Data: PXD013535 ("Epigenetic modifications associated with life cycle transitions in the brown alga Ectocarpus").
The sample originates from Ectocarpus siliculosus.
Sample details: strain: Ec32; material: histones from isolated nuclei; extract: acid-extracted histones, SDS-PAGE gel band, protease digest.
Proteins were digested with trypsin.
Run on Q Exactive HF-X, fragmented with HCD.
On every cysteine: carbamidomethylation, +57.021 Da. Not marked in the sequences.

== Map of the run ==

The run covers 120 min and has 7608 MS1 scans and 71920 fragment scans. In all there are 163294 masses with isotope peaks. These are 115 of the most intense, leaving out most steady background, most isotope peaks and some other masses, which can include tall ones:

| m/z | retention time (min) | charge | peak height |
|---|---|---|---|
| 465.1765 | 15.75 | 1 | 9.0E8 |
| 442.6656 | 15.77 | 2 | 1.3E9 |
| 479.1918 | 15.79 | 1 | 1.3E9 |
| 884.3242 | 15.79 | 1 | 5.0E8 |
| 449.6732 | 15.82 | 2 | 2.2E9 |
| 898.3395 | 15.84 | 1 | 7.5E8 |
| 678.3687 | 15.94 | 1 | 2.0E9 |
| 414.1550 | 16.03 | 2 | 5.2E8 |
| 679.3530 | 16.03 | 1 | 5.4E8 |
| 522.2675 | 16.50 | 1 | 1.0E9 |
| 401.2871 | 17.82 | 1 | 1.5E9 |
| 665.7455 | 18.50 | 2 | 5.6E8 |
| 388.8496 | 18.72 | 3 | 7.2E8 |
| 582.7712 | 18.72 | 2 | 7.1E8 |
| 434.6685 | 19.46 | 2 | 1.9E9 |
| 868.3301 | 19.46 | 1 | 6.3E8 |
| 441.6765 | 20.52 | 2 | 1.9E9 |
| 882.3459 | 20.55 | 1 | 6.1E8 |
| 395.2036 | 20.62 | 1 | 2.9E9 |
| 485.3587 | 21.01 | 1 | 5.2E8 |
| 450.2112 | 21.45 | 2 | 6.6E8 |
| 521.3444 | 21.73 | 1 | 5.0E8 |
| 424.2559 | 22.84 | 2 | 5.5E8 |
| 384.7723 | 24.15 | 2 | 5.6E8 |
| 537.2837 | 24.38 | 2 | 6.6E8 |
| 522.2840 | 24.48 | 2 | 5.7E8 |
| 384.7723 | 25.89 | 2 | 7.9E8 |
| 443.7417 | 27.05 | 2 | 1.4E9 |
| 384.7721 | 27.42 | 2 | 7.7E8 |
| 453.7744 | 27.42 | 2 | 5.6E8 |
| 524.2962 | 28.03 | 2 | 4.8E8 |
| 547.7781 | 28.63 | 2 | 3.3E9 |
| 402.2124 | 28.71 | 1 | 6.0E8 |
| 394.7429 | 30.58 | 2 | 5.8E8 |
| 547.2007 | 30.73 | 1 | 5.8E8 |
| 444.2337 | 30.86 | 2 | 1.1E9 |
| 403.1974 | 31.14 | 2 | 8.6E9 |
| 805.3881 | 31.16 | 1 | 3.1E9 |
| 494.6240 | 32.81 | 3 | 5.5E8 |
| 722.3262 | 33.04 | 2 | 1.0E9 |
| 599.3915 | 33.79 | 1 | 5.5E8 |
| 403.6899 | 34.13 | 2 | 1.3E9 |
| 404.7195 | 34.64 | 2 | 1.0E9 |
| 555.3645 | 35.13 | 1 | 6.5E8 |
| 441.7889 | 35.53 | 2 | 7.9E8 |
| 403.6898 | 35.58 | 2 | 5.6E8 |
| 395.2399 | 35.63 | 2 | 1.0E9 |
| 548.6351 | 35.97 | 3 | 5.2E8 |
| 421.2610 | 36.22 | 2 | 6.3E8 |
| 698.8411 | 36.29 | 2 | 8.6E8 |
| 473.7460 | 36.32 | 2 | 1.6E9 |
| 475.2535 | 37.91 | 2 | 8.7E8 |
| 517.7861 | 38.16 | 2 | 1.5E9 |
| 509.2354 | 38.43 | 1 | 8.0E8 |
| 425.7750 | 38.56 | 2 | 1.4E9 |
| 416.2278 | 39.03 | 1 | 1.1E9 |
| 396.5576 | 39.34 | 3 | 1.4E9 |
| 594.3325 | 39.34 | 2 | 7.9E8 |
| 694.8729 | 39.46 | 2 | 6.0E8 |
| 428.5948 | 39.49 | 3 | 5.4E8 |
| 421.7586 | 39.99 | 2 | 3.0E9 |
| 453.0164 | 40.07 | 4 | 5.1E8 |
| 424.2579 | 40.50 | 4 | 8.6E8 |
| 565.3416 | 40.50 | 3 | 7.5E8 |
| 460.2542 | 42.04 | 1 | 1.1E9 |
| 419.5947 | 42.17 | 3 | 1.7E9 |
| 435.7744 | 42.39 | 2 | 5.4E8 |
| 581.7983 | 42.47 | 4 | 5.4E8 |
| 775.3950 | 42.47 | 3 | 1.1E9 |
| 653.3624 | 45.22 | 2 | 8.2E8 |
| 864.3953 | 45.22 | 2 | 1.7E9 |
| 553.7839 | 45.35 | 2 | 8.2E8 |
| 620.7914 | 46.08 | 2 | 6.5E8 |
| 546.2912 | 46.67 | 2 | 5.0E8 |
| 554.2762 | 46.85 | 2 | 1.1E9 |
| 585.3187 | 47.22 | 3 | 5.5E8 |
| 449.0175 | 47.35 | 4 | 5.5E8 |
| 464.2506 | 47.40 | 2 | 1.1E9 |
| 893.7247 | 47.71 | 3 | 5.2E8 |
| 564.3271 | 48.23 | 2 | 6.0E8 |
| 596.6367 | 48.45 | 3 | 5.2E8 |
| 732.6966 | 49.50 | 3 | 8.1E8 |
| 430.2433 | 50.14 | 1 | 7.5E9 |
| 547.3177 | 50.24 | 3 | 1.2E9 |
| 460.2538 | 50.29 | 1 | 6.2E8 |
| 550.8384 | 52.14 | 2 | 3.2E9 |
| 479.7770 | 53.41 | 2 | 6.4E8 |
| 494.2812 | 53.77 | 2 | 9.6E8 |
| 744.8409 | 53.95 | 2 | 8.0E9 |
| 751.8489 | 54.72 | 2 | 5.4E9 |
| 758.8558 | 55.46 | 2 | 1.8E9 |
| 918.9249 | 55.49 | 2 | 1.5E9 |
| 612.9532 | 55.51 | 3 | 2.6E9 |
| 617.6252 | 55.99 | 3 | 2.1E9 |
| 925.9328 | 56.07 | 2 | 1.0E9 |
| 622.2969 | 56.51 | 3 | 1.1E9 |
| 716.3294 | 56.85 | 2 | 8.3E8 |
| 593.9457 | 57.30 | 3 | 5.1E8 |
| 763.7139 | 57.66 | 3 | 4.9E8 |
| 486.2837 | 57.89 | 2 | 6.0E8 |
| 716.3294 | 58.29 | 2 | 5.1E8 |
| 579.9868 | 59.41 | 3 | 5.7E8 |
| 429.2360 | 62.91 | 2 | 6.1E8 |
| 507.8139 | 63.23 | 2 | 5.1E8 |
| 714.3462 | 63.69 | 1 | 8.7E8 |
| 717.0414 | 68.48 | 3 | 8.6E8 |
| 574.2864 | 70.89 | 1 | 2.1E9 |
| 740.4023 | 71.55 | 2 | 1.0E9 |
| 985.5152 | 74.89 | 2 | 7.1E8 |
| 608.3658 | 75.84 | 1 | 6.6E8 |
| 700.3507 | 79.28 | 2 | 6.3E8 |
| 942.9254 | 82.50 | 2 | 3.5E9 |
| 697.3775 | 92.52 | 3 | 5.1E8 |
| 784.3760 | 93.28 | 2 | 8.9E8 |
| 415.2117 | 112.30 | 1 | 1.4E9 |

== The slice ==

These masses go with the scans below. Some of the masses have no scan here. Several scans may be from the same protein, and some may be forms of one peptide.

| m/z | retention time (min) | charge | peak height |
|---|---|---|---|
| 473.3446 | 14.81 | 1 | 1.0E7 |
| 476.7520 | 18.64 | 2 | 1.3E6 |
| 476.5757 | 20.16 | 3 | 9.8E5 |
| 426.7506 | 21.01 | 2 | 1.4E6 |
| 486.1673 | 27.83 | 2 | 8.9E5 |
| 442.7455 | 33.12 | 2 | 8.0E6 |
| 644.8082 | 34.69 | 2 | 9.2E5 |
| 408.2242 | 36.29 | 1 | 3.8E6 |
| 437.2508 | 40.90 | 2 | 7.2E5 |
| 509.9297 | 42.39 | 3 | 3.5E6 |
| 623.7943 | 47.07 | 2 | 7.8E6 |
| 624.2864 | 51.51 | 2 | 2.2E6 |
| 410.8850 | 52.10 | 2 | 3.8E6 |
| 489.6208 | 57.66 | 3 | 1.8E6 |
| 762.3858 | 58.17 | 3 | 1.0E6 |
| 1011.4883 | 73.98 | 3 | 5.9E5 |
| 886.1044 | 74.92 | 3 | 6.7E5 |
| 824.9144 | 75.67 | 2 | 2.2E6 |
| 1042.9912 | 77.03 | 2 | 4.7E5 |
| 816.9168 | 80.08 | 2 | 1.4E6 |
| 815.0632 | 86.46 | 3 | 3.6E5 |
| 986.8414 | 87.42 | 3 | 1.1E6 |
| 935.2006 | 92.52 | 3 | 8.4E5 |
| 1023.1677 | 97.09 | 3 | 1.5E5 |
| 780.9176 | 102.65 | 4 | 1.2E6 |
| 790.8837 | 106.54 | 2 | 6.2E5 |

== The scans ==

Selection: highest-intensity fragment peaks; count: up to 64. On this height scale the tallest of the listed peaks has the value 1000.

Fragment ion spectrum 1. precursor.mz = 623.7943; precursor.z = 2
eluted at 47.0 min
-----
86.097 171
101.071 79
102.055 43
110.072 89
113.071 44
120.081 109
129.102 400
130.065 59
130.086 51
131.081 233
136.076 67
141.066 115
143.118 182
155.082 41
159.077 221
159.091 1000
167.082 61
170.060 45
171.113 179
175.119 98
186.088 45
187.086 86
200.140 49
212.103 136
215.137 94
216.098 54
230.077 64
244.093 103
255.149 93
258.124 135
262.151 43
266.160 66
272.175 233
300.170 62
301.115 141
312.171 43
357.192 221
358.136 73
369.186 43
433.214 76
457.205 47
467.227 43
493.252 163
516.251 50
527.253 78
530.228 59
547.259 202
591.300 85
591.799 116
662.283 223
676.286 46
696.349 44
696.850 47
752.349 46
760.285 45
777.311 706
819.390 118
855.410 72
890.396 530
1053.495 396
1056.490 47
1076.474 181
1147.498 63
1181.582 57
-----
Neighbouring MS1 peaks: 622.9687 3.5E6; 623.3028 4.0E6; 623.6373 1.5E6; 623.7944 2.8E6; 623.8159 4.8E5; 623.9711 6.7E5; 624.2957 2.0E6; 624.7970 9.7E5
Fragment assignments: Imm-L/I = 86.10; a2+ = 143.12; Imm-W = 159.09; b2+ = 171.11; y1+ = 175.12; int. DN = 230.08; int. AW = 258.12; y2+ = 262.15; int. WL-CO = 272.18; int. WL = 300.17; b3+ = 357.19; y4+ = 433.21; y5-NH3+ = 530.23; y5+ = 547.26; y6+ = 662.28; y7-NH3+ = 760.29; y7+ = 777.31; y8+ = 890.40; y9+ = 1076.47
Peptide call: VAWLDDNGNSR (0.99)

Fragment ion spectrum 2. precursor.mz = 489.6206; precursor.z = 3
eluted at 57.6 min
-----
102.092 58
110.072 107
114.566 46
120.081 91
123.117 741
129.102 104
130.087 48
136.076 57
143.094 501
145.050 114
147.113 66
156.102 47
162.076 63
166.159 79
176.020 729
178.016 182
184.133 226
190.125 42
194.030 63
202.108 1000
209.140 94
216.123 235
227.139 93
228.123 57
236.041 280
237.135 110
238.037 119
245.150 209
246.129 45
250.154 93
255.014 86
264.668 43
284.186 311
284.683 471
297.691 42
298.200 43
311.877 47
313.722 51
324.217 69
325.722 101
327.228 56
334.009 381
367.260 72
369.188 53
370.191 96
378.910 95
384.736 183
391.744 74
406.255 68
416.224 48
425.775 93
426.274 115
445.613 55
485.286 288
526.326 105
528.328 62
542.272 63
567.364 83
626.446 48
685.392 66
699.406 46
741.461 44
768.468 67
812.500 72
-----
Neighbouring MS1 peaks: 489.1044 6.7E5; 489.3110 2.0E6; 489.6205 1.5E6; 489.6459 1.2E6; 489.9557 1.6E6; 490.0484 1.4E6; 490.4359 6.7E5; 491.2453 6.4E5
Fragment assignments: Imm-H = 110.07; Imm-F = 120.08; y1-H2O+ = 129.10; y1-NH3+ = 130.09; y1+ = 147.11; a2+ = 209.14; b4++ = 228.12; b2+ = 237.14; y5++ = 313.72; b5+ = 542.27; y6+ = 741.46; y7+ = 812.50
Peptide call: HVAFSIADLRPLK (0.90)

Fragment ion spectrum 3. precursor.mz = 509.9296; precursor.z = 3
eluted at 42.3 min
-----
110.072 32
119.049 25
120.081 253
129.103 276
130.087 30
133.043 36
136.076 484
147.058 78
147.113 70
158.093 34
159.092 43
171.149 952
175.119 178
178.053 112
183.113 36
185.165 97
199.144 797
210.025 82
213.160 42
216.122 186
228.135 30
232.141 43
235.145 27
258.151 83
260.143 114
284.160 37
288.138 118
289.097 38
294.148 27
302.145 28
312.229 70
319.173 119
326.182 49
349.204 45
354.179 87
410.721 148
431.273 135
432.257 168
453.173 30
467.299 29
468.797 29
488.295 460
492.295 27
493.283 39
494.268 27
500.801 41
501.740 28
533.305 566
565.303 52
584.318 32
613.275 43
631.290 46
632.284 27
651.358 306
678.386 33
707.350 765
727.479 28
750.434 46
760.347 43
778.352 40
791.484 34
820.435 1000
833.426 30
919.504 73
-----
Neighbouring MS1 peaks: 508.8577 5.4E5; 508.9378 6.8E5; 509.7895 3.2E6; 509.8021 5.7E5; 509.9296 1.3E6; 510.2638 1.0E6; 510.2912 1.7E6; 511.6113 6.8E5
Fragment assignments: none made
Peptide call: no peptide assigned

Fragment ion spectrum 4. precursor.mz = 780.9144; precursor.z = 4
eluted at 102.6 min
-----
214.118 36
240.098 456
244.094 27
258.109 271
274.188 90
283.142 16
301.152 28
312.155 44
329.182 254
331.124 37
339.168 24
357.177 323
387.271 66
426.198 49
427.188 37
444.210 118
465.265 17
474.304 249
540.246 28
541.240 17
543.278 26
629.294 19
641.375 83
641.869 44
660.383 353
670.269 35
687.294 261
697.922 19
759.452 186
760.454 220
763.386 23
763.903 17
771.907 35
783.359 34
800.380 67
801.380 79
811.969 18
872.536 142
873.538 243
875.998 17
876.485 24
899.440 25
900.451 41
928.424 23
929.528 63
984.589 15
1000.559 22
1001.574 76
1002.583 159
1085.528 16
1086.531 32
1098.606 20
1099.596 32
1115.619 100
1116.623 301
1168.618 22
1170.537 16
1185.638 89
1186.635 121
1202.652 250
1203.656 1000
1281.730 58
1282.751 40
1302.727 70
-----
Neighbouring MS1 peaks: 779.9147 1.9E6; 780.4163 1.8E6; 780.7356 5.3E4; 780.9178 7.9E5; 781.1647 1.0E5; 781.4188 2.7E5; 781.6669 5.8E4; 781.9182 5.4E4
Fragment assignments: b5++ = 283.14; y8++ = 465.27; b11++ = 629.29; y12++ = 641.38; y13++ = 697.92; y15++ = 811.97; y16++ = 876.00; b8+ = 928.42; y8+ = 929.53; y9+ = 1000.56; b10+ = 1170.54; b22-H2O++ = 1185.64; y12+ = 1281.73
Peptide call: KDPHSTDFLESLQDLLPALAPVFDRAPK (0.90)

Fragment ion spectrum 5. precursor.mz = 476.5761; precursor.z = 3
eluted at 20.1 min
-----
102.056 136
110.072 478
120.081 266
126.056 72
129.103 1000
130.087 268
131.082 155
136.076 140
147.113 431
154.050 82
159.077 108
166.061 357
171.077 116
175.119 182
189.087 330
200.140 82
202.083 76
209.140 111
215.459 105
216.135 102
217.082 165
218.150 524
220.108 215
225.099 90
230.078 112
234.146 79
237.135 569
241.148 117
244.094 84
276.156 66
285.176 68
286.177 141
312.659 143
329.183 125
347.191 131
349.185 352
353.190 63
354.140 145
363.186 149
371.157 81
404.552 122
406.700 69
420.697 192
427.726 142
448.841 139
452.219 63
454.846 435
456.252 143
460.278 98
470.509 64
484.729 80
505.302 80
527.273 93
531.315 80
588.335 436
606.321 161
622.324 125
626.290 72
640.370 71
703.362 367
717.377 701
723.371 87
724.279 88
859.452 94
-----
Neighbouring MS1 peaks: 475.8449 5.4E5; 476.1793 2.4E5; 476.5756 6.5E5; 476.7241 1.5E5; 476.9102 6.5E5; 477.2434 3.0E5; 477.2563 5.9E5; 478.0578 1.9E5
Fragment assignments: none made
Peptide call: no confident match
A peptide near this m/z would explain some peaks: SEHSKGVNGALEAK [z=3] - y1+ = 147.11; b2+ = 217.08; y2+ = 218.15; y3+ = 347.19; b3+ = 354.14; y4+ = 460.28; y5+ = 531.32; y6+ = 588.34; b6+ = 626.29

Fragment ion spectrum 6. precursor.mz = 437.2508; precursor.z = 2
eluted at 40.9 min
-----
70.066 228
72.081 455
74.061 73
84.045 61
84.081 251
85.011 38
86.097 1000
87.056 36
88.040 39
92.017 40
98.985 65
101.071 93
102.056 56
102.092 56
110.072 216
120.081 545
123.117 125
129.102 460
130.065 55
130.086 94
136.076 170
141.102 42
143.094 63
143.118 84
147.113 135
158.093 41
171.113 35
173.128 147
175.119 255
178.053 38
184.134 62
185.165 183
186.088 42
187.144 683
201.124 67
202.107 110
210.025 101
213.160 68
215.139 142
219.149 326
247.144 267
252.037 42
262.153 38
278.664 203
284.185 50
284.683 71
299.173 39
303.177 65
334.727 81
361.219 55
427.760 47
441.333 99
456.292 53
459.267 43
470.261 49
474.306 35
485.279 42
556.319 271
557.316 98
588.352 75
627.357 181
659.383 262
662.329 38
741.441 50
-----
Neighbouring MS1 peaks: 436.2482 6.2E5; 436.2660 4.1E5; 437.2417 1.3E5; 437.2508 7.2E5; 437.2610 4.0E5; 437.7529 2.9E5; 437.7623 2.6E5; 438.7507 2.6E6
Fragment assignments: Imm-P = 70.07; Imm-V = 72.08; Imm-L/I = 86.10; Imm-N = 87.06; Imm-F = 120.08; y1-NH3+ = 158.09; y1+ = 175.12; a2+ = 219.15; b2+ = 247.14; y5++ = 278.66; y4+ = 459.27; y5+ = 556.32; y6+ = 627.36
Peptide call: VFAPGNLR (0.99)

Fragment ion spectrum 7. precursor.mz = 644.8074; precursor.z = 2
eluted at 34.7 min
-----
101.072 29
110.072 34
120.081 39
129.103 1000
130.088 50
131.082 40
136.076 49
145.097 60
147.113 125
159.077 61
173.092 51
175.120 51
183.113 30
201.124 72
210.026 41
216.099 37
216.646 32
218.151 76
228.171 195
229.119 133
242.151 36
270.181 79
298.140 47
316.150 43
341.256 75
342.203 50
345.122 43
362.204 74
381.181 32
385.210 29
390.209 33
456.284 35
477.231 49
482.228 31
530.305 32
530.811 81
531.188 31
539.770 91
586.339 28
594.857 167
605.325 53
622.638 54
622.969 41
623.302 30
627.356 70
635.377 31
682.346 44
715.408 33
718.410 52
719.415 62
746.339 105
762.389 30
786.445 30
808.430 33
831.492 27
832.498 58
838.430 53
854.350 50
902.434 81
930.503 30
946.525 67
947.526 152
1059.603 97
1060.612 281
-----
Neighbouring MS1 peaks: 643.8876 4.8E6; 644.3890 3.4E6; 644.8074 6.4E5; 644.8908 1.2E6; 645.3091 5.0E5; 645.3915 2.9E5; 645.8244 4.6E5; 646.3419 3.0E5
Fragment assignments: y1-H2O+ = 129.10; y1-NH3+ = 130.09; Imm-Y = 136.08; y1+ = 147.11; a2+ = 201.12; b2+ = 229.12; b3-H2O+ = 298.14; b3+ = 316.15; y3+ = 381.18; y4+ = 482.23; y6-CH4SO+ = 682.35; y6+ = 746.34; y8-CH4SO+ = 838.43; y8+ = 902.43
Peptide call: LDSAGVTYTM[Oxidation]SK (0.99)
Another precursor seems to contribute: VKIDILKDSQK [z=2] - b2+ = 228.17; b3+ = 341.26; y3+ = 362.20; b4+ = 456.28; y4+ = 477.23; y5+ = 605.33; y6+ = 718.41; y7+ = 831.49; y8+ = 946.53; y9+ = 1059.60

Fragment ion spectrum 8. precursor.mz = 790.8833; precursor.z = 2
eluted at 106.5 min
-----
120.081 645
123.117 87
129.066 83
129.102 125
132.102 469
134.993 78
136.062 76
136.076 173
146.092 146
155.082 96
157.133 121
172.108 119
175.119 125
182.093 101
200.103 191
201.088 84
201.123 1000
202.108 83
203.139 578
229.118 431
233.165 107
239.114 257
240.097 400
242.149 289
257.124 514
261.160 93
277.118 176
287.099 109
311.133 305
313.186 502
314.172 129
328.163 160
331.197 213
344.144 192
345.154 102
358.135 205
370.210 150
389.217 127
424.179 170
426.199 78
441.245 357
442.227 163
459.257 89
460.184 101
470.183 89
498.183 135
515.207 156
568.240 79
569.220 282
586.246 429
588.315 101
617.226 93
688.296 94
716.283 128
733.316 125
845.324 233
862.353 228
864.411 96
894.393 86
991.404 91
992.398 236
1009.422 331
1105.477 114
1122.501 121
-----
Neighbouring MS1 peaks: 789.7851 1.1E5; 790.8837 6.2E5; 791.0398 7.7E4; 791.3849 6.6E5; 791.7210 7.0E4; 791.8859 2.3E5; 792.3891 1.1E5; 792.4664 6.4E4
Fragment assignments: Imm-F = 120.08; y1+ = 132.10; int. QA-CO = 172.11; int. QA = 200.10; a2+ = 201.12; y2+ = 203.14; b2+ = 229.12; int. FI-CO = 233.17; int. IQ = 242.15; int. QQ = 257.12; int. FI = 261.16; int. FE = 277.12; int. DGN = 287.10; y3-H2O+ = 313.19; y3-NH3+ = 314.17; int. QQA = 328.16; y3+ = 331.20; b3+ = 344.14; int. DGNA = 358.14; int. IQQ = 370.21; int. FIQ = 389.22; y4-H2O+ = 441.25; y4-NH3+ = 442.23; y4+ = 459.26; b5-NH3+ = 498.18; b5+ = 515.21; b6-H2O+ = 568.24; b6-NH3+ = 569.22; b6+ = 586.25; b7-NH3+ = 716.28; b7+ = 733.32; b8-NH3+ = 845.32; b8+ = 862.35; b9-H2O+ = 991.40; b9-NH3+ = 992.40; b9+ = 1009.42; b10-NH3+ = 1105.48; b10+ = 1122.50
Peptide call: DLDGNAFEFIQQAL (0.99)

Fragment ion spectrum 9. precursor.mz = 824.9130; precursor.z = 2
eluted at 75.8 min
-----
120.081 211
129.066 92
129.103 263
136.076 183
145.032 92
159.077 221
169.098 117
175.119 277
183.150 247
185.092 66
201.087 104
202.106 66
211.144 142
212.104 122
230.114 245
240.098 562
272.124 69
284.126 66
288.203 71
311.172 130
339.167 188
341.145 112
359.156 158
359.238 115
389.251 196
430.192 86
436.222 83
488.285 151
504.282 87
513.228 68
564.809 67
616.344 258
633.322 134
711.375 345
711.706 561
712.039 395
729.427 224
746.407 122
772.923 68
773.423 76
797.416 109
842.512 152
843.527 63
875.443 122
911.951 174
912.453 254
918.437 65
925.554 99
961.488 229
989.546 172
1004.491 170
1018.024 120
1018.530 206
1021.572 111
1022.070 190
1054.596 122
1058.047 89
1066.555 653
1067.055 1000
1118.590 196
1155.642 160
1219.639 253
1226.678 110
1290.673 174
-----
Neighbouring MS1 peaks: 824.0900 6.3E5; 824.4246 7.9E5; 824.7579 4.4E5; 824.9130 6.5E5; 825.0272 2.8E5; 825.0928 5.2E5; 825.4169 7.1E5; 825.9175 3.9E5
Fragment assignments: b2+ = 159.08; y1+ = 175.12; b3-H2O+ = 212.10; b3+ = 230.11; int. AEA = 272.12; y2+ = 288.20; b4-H2O+ = 341.15; b4+ = 359.16; y3+ = 359.24; b5+ = 430.19; y4+ = 488.29; b6-H2O+ = 513.23; y5+ = 616.34; y6+ = 729.43; y7+ = 842.51; y8-CH4SO+ = 925.55; y8+ = 989.55; y9-CH4SO+ = 1054.60; y9+ = 1118.59; y10-CH4SO+ = 1155.64; y10+ = 1219.64; y11-CH4SO+ = 1226.68; y11+ = 1290.67
Peptide call: TGAEATEM[Oxidation]LLQEALR (0.99)

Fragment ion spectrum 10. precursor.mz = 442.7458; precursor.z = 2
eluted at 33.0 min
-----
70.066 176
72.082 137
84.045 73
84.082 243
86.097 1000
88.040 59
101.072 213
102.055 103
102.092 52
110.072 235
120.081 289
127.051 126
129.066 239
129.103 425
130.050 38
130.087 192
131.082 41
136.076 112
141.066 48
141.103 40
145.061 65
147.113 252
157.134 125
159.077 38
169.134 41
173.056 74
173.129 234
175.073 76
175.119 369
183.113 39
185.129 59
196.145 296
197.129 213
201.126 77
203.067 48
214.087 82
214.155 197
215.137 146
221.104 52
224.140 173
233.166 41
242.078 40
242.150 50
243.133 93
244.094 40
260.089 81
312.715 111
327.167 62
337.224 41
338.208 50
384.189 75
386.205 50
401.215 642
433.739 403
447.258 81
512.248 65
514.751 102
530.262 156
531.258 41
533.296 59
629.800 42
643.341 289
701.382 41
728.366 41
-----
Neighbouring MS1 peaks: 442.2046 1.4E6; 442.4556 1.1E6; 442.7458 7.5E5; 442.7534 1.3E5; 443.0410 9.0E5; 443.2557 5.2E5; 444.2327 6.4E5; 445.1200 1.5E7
Fragment assignments: Imm-P = 70.07; Imm-E-H2O = 84.05; Imm-L/I = 86.10; a1+ = 101.07; Imm-E = 102.06; y1+ = 175.12; a2+ = 214.16; int. LE-CO = 215.14; b2-H2O+ = 224.14; b2+ = 242.15; int. LE = 243.13; b3-H2O+ = 337.22; b3-NH3+ = 338.21; y3-NH3+ = 384.19; y3+ = 401.22; p-H2O++ = 433.74; y4-H2O+ = 512.25; y4+ = 530.26; y5+ = 643.34
Peptide call: QLLEPER (0.95)

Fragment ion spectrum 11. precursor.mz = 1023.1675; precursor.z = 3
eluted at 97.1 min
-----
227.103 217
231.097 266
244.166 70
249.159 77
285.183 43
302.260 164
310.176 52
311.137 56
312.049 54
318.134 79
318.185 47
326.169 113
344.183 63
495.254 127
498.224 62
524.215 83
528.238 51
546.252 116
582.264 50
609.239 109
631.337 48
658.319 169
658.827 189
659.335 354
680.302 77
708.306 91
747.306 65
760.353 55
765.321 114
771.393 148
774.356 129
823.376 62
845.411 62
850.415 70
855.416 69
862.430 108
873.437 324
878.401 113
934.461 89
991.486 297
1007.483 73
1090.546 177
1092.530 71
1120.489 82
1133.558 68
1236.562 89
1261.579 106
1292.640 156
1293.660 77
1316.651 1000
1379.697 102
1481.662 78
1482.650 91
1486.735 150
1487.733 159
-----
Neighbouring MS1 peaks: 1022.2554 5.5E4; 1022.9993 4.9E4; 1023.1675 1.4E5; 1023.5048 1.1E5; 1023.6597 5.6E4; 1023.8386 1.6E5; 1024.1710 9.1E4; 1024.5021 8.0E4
Fragment assignments: int. PE = 227.10; a2+ = 249.16; y2+ = 310.18; int. PDL = 326.17; y4+ = 495.25; b5-H2O+ = 528.24; b5+ = 546.25; y5+ = 658.32; y11++ = 658.83; b6+ = 659.34; y6+ = 771.39; b7+ = 774.36; b8-H2O+ = 855.42; b8+ = 873.44; y7+ = 934.46; y8+ = 991.49; y9+ = 1090.55; b12+ = 1261.58; y11+ = 1316.65; b14+ = 1481.66; y13+ = 1486.74; y13+ isotope = 1487.73
Peptide call: YIGPDLDVPSM[Oxidation]GYGVGLPEVGYLYGQYK via the M+1 peak (0.99)

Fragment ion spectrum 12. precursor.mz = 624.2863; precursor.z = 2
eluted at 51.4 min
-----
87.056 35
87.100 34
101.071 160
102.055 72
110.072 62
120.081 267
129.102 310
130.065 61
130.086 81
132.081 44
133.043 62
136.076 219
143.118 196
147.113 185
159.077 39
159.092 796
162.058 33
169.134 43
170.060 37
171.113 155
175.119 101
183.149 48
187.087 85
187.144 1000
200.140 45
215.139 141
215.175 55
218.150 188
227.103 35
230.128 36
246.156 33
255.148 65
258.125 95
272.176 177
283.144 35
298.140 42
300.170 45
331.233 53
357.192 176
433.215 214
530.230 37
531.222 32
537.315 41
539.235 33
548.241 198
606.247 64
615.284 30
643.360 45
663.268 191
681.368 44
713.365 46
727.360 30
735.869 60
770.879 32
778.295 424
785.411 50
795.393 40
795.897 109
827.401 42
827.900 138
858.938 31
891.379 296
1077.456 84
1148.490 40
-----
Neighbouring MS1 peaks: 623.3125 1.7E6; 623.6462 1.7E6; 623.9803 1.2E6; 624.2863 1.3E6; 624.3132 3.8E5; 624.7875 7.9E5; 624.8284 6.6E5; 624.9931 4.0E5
Against scan 1, this peptide measures about 0.98 Da heavier. Recurring here: that scan's b2+, b3+, y1+ and y4+. Shifted by that mass: scan 1's y5+ to 548.24, y6+ to 663.27, y7+ to 778.30, y8+ to 891.38, y9+ to 1077.46.
Fragment assignments: Imm-N = 87.06; a2+ = 143.12; Imm-W = 159.09; b2+ = 171.11; y1+ = 175.12; b3+ = 357.19; y4+ = 433.22; y5-H2O+ = 530.23; y9++ = 539.24; y5+ = 548.24; p-H2O++ = 615.28; y6+ = 663.27; y7+ = 778.30; y8+ = 891.38; y9+ = 1077.46; y10+ = 1148.49
Peptide call: VAWLDDN[Deamidated]GNSR (0.99)

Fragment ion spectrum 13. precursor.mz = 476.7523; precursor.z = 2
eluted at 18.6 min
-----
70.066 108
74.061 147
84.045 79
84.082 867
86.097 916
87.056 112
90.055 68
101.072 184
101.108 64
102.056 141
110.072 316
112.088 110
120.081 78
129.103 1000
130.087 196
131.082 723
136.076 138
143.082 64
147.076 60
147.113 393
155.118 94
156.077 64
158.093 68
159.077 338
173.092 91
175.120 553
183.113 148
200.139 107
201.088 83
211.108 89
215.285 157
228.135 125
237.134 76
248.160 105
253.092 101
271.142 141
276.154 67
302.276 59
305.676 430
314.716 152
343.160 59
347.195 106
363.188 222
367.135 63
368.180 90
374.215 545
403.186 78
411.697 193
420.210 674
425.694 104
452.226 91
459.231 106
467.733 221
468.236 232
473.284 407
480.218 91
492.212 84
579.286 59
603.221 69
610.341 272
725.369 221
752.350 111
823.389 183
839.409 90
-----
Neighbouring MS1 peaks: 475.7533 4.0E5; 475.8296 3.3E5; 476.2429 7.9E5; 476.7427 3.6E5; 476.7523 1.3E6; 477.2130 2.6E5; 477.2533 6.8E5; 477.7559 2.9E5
Fragment assignments: Imm-Q-NH3 = 84.05; Imm-L/I = 86.10; Imm-N = 87.06; Imm-Q = 101.07; Imm-H = 110.07; Imm-R-NH3 = 112.09; y1-NH3+ = 158.09; y1+ = 175.12; a2+ = 200.14; b2-NH3+ = 211.11; b2+ = 228.14; int. HV = 237.13; int. DH = 253.09; y5++ = 305.68; b3+ = 343.16; y6++ = 363.19; int. NDH = 367.14; y3+ = 374.22; y7-NH3++ = 411.70; y7++ = 420.21; a4+ = 452.23; p-NH3++ = 468.24; y4+ = 473.28; b4+ = 480.22; b5+ = 579.29; y5+ = 610.34; y6+ = 725.37; y7+ = 839.41
Peptide call: INDHVAQR (0.99)

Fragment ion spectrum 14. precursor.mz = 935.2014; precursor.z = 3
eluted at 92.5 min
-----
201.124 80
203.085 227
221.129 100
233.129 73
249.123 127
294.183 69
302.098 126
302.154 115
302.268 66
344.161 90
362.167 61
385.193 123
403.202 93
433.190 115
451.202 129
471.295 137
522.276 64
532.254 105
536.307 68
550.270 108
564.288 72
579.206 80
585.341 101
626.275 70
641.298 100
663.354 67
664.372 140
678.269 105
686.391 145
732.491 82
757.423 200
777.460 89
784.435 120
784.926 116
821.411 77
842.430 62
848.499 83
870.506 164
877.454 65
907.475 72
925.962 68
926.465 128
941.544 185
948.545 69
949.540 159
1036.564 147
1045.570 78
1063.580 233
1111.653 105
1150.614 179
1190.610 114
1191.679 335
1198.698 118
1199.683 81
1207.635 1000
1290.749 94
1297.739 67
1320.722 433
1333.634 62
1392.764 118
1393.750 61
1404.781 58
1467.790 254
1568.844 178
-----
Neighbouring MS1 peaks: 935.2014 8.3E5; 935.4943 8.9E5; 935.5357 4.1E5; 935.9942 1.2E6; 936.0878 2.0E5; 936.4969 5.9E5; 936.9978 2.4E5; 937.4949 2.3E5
Fragment assignments: y2-NH3+ = 201.12; y5+ = 471.30; y6+ = 585.34; y7+ = 686.39; y8+ = 757.42; y9+ = 870.51; y10+ = 941.54; y12+ = 1111.65; b12+ = 1191.68; y13+ = 1198.70; y14+ = 1297.74; b15+ = 1392.76
Peptide call: GLLFAPHVATLAGSGIVSGLALATNPVGAK via the M+1 peak (0.90)

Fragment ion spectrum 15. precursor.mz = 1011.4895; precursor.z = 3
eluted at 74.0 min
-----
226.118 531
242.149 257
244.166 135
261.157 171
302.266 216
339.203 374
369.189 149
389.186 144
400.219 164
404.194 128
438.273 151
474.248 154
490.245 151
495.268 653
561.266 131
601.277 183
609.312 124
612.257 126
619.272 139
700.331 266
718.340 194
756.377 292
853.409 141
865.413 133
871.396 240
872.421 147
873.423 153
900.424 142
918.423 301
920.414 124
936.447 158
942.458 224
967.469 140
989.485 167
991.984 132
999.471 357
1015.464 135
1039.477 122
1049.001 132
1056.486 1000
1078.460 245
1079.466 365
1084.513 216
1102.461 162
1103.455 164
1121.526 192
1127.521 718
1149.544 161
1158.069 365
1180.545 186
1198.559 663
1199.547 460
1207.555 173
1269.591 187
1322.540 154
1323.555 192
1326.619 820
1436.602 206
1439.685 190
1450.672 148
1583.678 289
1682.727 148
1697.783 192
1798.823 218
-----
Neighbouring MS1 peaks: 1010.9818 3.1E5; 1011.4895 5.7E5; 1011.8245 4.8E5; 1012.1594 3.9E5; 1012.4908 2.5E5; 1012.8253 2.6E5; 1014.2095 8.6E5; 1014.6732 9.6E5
Fragment assignments: b3+ = 242.15; y2+ = 261.16; b4+ = 389.19; int. NALT = 400.22; int. FANA = 404.19; y4+ = 495.27; b6-H2O+ = 601.28; y5+ = 609.31; b6+ = 619.27; b7-H2O+ = 700.33; b7+ = 718.34; y6+ = 756.38; y7-H2O+ = 853.41; b8+ = 865.41; y7+ = 871.40; b9-H2O+ = 918.42; b9+ = 936.45; y8+ = 942.46; y21++ = 991.98; y9+ = 999.47; y10-NH3+ = 1039.48; y22++ = 1049.00; y10+ = 1056.49; y23++ = 1084.51; b11+ = 1121.53; y11+ = 1127.52; y24-NH3++ = 1149.54; y24++ = 1158.07; y12-H2O+ = 1180.55; y12+ = 1198.56; y13+ = 1269.59; y14+ = 1326.62; y15+ = 1439.69; y18+ = 1697.78; y19+ = 1798.82
Peptide call: ALGM[Oxidation]ETVFANALTGSNLGAAAGGADFNPHNK (0.99)

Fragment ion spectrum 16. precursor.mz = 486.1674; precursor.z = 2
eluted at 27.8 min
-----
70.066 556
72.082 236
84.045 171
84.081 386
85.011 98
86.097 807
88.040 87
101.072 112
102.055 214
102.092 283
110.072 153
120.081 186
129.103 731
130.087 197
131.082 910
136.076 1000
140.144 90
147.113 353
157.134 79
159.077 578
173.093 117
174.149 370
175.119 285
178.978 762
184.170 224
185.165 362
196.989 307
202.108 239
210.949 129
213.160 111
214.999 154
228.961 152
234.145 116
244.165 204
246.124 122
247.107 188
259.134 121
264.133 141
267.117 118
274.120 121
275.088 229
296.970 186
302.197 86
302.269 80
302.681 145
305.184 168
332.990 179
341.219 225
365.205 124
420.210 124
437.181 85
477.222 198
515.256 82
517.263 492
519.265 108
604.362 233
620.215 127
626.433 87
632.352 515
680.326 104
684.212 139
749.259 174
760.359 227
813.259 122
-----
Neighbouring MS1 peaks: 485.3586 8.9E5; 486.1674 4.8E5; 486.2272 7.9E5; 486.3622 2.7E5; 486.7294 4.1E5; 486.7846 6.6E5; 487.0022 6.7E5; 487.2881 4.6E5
Fragment assignments: none made
Peptide call: none found

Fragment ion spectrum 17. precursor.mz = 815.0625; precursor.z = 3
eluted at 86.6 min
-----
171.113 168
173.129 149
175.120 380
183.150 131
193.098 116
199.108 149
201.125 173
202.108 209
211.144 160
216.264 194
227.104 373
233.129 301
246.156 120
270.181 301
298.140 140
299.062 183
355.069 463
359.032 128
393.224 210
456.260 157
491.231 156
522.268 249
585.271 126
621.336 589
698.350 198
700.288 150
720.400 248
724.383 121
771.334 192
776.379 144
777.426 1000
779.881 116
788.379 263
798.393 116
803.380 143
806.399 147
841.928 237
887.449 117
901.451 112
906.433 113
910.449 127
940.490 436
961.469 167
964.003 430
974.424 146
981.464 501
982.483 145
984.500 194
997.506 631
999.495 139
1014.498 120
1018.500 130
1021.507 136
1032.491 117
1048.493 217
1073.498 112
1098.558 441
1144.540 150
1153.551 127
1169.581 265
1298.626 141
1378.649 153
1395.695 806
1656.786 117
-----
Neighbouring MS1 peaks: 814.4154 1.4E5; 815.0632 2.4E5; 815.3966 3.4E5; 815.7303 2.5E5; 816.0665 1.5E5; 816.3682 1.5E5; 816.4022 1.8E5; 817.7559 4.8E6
Fragment assignments: y1+ = 175.12; int. PE-CO = 199.11; int. PE = 227.10; y2+ = 246.16; b3+ = 270.18; int. PEA = 298.14; y3+ = 393.22; b4+ = 456.26; y4+ = 522.27; y5+ = 621.34; y13++ = 698.35; y6+ = 720.40; b8-CH4SO+ = 724.38; y7+ = 777.43; y14++ = 779.88; b8+ = 788.38; y8+ = 940.49; b10-CH4SO+ = 984.50; y9+ = 997.51; b10+ = 1048.49; y10+ = 1098.56; y13+ = 1395.70
Peptide call: GVLWGGAM[Oxidation]PYPEATGYGVVEFAR (0.99)

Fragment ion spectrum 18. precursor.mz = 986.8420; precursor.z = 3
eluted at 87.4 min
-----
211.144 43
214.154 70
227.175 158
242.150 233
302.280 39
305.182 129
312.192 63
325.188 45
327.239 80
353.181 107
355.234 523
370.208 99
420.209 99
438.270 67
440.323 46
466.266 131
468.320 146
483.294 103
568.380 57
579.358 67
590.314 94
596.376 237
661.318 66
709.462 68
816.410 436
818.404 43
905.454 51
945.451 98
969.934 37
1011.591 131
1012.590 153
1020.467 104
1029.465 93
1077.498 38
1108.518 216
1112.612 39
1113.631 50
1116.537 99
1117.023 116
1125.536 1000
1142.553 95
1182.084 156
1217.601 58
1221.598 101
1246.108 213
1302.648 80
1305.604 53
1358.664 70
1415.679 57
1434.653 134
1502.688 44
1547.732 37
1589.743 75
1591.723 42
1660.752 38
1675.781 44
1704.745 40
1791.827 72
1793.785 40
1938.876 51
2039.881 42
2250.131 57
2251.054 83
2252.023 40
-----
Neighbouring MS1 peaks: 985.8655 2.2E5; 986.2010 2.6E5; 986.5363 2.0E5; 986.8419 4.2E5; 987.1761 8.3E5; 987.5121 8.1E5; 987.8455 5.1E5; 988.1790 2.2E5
Fragment assignments: int. IP = 211.14; int. LQ-CO = 214.15; b2+ = 227.18; int. LQ = 242.15; y3+ = 305.18; int. PLT = 312.19; a3+ = 327.24; b3+ = 355.23; int. QLGA = 370.21; y4+ = 420.21; a4+ = 440.32; b4+ = 468.32; a6+ = 568.38; b6-NH3+ = 579.36; y6+ = 590.31; b6+ = 596.38; int. PLTFSD = 661.32; b7+ = 709.46; y8+ = 816.41; y9+ = 945.45; y18++ = 969.93; y19++ = 1020.47; y10+ = 1108.52; y21-H2O++ = 1116.54; y21-NH3++ = 1117.02; y21++ = 1125.54; y22++ = 1182.08; y23++ = 1217.60; y11+ = 1221.60; y24++ = 1246.11; y25++ = 1302.65; y12+ = 1358.66; y13+ = 1415.68; y15+ = 1589.74; y17+ = 1791.83; y18+ = 1938.88
Peptide call: LLQLGAIPLTFSDSSGHIYEPEGIDSAK (0.99)

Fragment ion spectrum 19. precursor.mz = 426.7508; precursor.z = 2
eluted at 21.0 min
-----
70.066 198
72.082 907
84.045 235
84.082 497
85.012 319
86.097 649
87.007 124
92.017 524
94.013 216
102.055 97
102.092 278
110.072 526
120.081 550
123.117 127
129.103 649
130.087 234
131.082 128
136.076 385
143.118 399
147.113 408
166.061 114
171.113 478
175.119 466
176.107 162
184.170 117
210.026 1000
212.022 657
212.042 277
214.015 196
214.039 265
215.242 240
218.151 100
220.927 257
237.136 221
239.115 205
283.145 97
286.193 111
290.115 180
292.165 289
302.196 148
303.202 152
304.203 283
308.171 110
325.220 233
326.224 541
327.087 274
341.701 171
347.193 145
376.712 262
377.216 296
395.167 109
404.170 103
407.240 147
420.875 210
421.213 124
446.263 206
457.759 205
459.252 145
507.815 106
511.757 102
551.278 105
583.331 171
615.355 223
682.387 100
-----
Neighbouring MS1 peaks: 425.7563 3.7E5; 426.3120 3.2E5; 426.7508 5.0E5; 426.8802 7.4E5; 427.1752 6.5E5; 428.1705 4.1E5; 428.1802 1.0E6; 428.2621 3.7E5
Fragment assignments: Imm-V = 72.08; Imm-E-H2O = 84.05; Imm-K-NH3 = 84.08; Imm-E = 102.06; Imm-H = 110.07; y1-H2O+ = 129.10; y1-NH3+ = 130.09; a2+ = 143.12; y1+ = 147.11; b2+ = 171.11; y5++ = 292.17; int. AVH = 308.17; y6++ = 341.70; y3+ = 347.19; y7++ = 377.22; b4+ = 407.24; y4+ = 446.26; y6+ = 682.39
Peptide call: VAVHVAEK (0.99)

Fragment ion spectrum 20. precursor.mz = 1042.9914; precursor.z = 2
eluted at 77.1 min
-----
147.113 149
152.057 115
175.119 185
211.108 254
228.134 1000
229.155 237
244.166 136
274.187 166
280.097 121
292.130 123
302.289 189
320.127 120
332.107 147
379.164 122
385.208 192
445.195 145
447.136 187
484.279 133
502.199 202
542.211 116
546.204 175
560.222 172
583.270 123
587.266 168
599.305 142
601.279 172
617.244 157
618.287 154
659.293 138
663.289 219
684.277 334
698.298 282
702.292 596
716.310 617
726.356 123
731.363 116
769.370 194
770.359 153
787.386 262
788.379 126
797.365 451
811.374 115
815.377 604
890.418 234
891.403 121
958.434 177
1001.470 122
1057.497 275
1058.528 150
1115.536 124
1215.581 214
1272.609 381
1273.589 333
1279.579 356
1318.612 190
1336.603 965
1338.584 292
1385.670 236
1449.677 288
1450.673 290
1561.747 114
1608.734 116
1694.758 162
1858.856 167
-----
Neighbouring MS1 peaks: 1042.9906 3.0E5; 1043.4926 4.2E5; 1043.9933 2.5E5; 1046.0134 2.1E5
Fragment assignments: b2-NH3+ = 211.11; b2+ = 228.13; y3+ = 280.10; y4+ = 379.16; b6-H2O+ = 618.29; y6+ = 663.29; b7-H2O+ = 731.36; b8-H2O+ = 788.38; y9+ = 890.42; y10-H2O+ = 1001.47; y12-CH4SO+ = 1215.58; y12+ = 1279.58; y13-H2O+ = 1318.61; y13+ = 1336.60; y14+ = 1449.68; y14+ isotope = 1450.67; y17+ = 1694.76
Peptide call: VQYSSALGPYEGGLHFVGGM[Oxidation] (0.90)

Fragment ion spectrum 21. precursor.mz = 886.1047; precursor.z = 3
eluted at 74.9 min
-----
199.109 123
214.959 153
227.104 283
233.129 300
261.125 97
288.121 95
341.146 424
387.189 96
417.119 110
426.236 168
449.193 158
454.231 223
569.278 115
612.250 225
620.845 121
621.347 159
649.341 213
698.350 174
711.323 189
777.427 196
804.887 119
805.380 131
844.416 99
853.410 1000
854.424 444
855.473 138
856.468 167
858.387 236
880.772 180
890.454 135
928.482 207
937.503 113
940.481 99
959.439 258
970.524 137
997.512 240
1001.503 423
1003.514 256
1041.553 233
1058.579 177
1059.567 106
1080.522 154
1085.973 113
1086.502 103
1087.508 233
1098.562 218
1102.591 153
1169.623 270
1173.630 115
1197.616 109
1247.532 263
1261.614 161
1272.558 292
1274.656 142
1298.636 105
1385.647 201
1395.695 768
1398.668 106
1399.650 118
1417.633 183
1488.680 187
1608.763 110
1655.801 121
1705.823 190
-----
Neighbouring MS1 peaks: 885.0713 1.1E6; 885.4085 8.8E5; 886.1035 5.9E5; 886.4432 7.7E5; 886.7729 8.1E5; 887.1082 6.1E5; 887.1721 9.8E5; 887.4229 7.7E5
Compared with scan 17, the neutral mass is about 213.13 Da heavier. Shared peaks include that scan's y5+, y7+, y8+, y9+, y13+ and y13++. Shifted by that mass: that scan's b8+ to 1001.50 (b10+ here), b10+ to 1261.61 (b12+ here).
Fragment assignments: y5+ = 621.35; y13++ = 698.35; y7+ = 777.43; b10-CH4SO+ = 937.50; y8+ = 940.48; y9+ = 997.51; b10+ = 1001.50; y20++ = 1087.51; b11+ = 1098.56; b12-CH4SO+ = 1197.62; b12+ = 1261.61; y12+ = 1298.64; y13+ = 1395.70; y15+ = 1655.80
Peptide call: GRGVLWGGAM[Oxidation]PYPEATGYGVVEFAR (0.90)

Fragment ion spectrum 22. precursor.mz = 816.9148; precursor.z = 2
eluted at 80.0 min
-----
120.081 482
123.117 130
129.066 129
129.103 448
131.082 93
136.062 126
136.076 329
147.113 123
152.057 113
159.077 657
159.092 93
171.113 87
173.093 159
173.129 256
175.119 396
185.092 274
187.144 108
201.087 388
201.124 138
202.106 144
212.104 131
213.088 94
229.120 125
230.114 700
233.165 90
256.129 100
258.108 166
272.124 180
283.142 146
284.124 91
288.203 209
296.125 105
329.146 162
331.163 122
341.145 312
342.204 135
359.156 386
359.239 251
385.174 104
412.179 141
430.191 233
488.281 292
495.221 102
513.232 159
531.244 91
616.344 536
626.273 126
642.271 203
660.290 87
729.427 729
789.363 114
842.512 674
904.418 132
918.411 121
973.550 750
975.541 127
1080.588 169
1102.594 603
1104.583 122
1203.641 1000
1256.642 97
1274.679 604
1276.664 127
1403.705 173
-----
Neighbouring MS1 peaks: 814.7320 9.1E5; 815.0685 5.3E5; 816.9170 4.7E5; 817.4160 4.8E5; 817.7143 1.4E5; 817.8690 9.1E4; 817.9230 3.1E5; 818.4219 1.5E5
Compared with scan 9, this peptide measures about 16.00 Da lighter. Shared peaks include scan 9's b5+, y1+, y2+, y3+, y4+, y5+, y6+ and y7+. Moved by the same mass: scan 9's y8+ to 973.55, y9+ to 1102.59, y10+ to 1203.64, y11+ to 1274.68.
Fragment assignments: int. GA = 129.07; a2+ = 131.08; b2+ = 159.08; int. AT = 173.09; y1+ = 175.12; int. AE = 201.09; b3-H2O+ = 212.10; b3+ = 230.11; int. QE = 258.11; int. AEA = 272.12; y2+ = 288.20; int. QEA = 329.15; a4+ = 331.16; b4-H2O+ = 341.15; b4+ = 359.16; y3+ = 359.24; b5-H2O+ = 412.18; b5+ = 430.19; y4+ = 488.28; b6-H2O+ = 513.23; b6+ = 531.24; y5+ = 616.34; b7-H2O+ = 642.27; b7+ = 660.29; y6+ = 729.43; y7+ = 842.51; b9+ = 904.42; y8+ = 973.55; y9+ = 1102.59; y10+ = 1203.64; y11+ = 1274.68; y12+ = 1403.71
Peptide call: TGAEATEMLLQEALR (0.99)

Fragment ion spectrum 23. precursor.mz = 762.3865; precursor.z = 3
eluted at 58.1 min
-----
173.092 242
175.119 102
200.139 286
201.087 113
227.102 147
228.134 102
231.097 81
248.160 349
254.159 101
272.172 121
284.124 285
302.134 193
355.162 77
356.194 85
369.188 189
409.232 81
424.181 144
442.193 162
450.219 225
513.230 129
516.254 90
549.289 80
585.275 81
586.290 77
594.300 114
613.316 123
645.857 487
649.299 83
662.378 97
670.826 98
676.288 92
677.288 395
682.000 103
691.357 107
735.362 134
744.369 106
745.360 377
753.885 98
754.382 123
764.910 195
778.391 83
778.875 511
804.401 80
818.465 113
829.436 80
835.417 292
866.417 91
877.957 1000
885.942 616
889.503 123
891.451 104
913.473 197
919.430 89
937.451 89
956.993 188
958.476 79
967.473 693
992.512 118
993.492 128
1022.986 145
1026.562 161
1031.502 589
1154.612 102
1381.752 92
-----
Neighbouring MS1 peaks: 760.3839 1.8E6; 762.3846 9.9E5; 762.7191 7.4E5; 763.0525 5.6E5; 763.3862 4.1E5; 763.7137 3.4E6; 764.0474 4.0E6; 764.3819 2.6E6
Fragment assignments: b2+ = 173.09; int. GGI = 228.13; y2+ = 248.16; b3-H2O+ = 284.12; b3+ = 302.13; b4-H2O+ = 355.16; int. GGIQ = 356.19; b5-H2O+ = 442.19; y4+ = 450.22; b6-H2O+ = 513.23; y5+ = 549.29; y6+ = 662.38; y15++ = 764.91; y8+ = 818.47; y16++ = 829.44; y17++ = 877.96; y9+ = 889.50; y18++ = 913.47; y19++ = 956.99; y20++ = 992.51; y10+ = 1026.56; y11+ = 1154.61; y14+ = 1381.75
Peptide call: ATEASAPEFGGIQHAGVLVSDTK (0.99)

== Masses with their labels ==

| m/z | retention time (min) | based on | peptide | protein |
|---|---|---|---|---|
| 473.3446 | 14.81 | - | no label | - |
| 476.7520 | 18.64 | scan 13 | INDHVAQR | GDH1 |
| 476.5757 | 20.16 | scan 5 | no label | - |
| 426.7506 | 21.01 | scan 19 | VAVHVAEK | GDH1 |
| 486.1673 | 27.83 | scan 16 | no label | - |
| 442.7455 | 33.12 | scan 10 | QLLEPER | GDH1 |
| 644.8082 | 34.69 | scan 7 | LDSAGVTYTM[Oxidation]SK | lactoylglutathio |
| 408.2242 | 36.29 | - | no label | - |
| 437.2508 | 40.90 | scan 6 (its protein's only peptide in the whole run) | VFAPGNLR | SBP (rests on one peptide) |
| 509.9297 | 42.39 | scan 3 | no label | - |
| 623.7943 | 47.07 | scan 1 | VAWLDDNGNSR | GDH1 |
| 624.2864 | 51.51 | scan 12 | VAWLDDN[Deamidated]GNSR | GDH1 |
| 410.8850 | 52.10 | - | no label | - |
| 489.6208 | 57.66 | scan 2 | HVAFSIADLRPLK | lactoylglutathio |
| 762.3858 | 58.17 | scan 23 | ATEASAPEFGGIQHAGVLVSDTK | lactoylglutathio |
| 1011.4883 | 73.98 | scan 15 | ALGM[Oxidation]ETVFANALTGSNLGAAAGGADFNPHNK | GDH1 |
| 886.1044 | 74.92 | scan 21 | GRGVLWGGAM[Oxidation]PYPEATGYGVVEFAR | GDH1 |
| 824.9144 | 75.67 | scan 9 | TGAEATEM[Oxidation]LLQEALR | GDH1 |
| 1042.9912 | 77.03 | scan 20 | VQYSSALGPYEGGLHFVGGM[Oxidation] | GDH1 |
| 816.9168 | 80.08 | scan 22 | TGAEATEMLLQEALR | GDH1 |
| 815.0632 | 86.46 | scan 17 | GVLWGGAM[Oxidation]PYPEATGYGVVEFAR | GDH1 |
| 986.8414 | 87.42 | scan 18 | LLQLGAIPLTFSDSSGHIYEPEGIDSAK | GDH1 |
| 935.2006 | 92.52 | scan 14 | GLLFAPHVATLAGSGIVSGLALATNPVGAK via the M+1 peak | GDH1 |
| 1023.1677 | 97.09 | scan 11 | YIGPDLDVPSM[Oxidation]GYGVGLPEVGYLYGQYK via the M+1 peak | GDH1 |
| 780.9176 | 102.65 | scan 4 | KDPHSTDFLESLQDLLPALAPVFDRAPK | GDH1 |
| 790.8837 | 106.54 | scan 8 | DLDGNAFEFIQQAL | lactoylglutathio |

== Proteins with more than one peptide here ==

- Scans 1, 4, 9, 10, 11, 12, 13, 14, 15, 17, 18, 19, 20, 21 and 22: 13 peptides of glutamate dehydrogenase (NADP(+)) (GDH1, D8LK56). These scans cover residues 87-129, 136-142, 148-158, 165-184, 191-221, 240-267, 269-301, 324-359 and 445-474 of its 527 residues.
- Scans 2, 7, 8 and 23: 4 peptides of Lactoylglutathione lyase family protein / glyoxalase I family protein (lactoylglutathio, D7FNR9). These scans cover residues 37-59, 118-130, 133-144 and 154-167 of its 167 residues.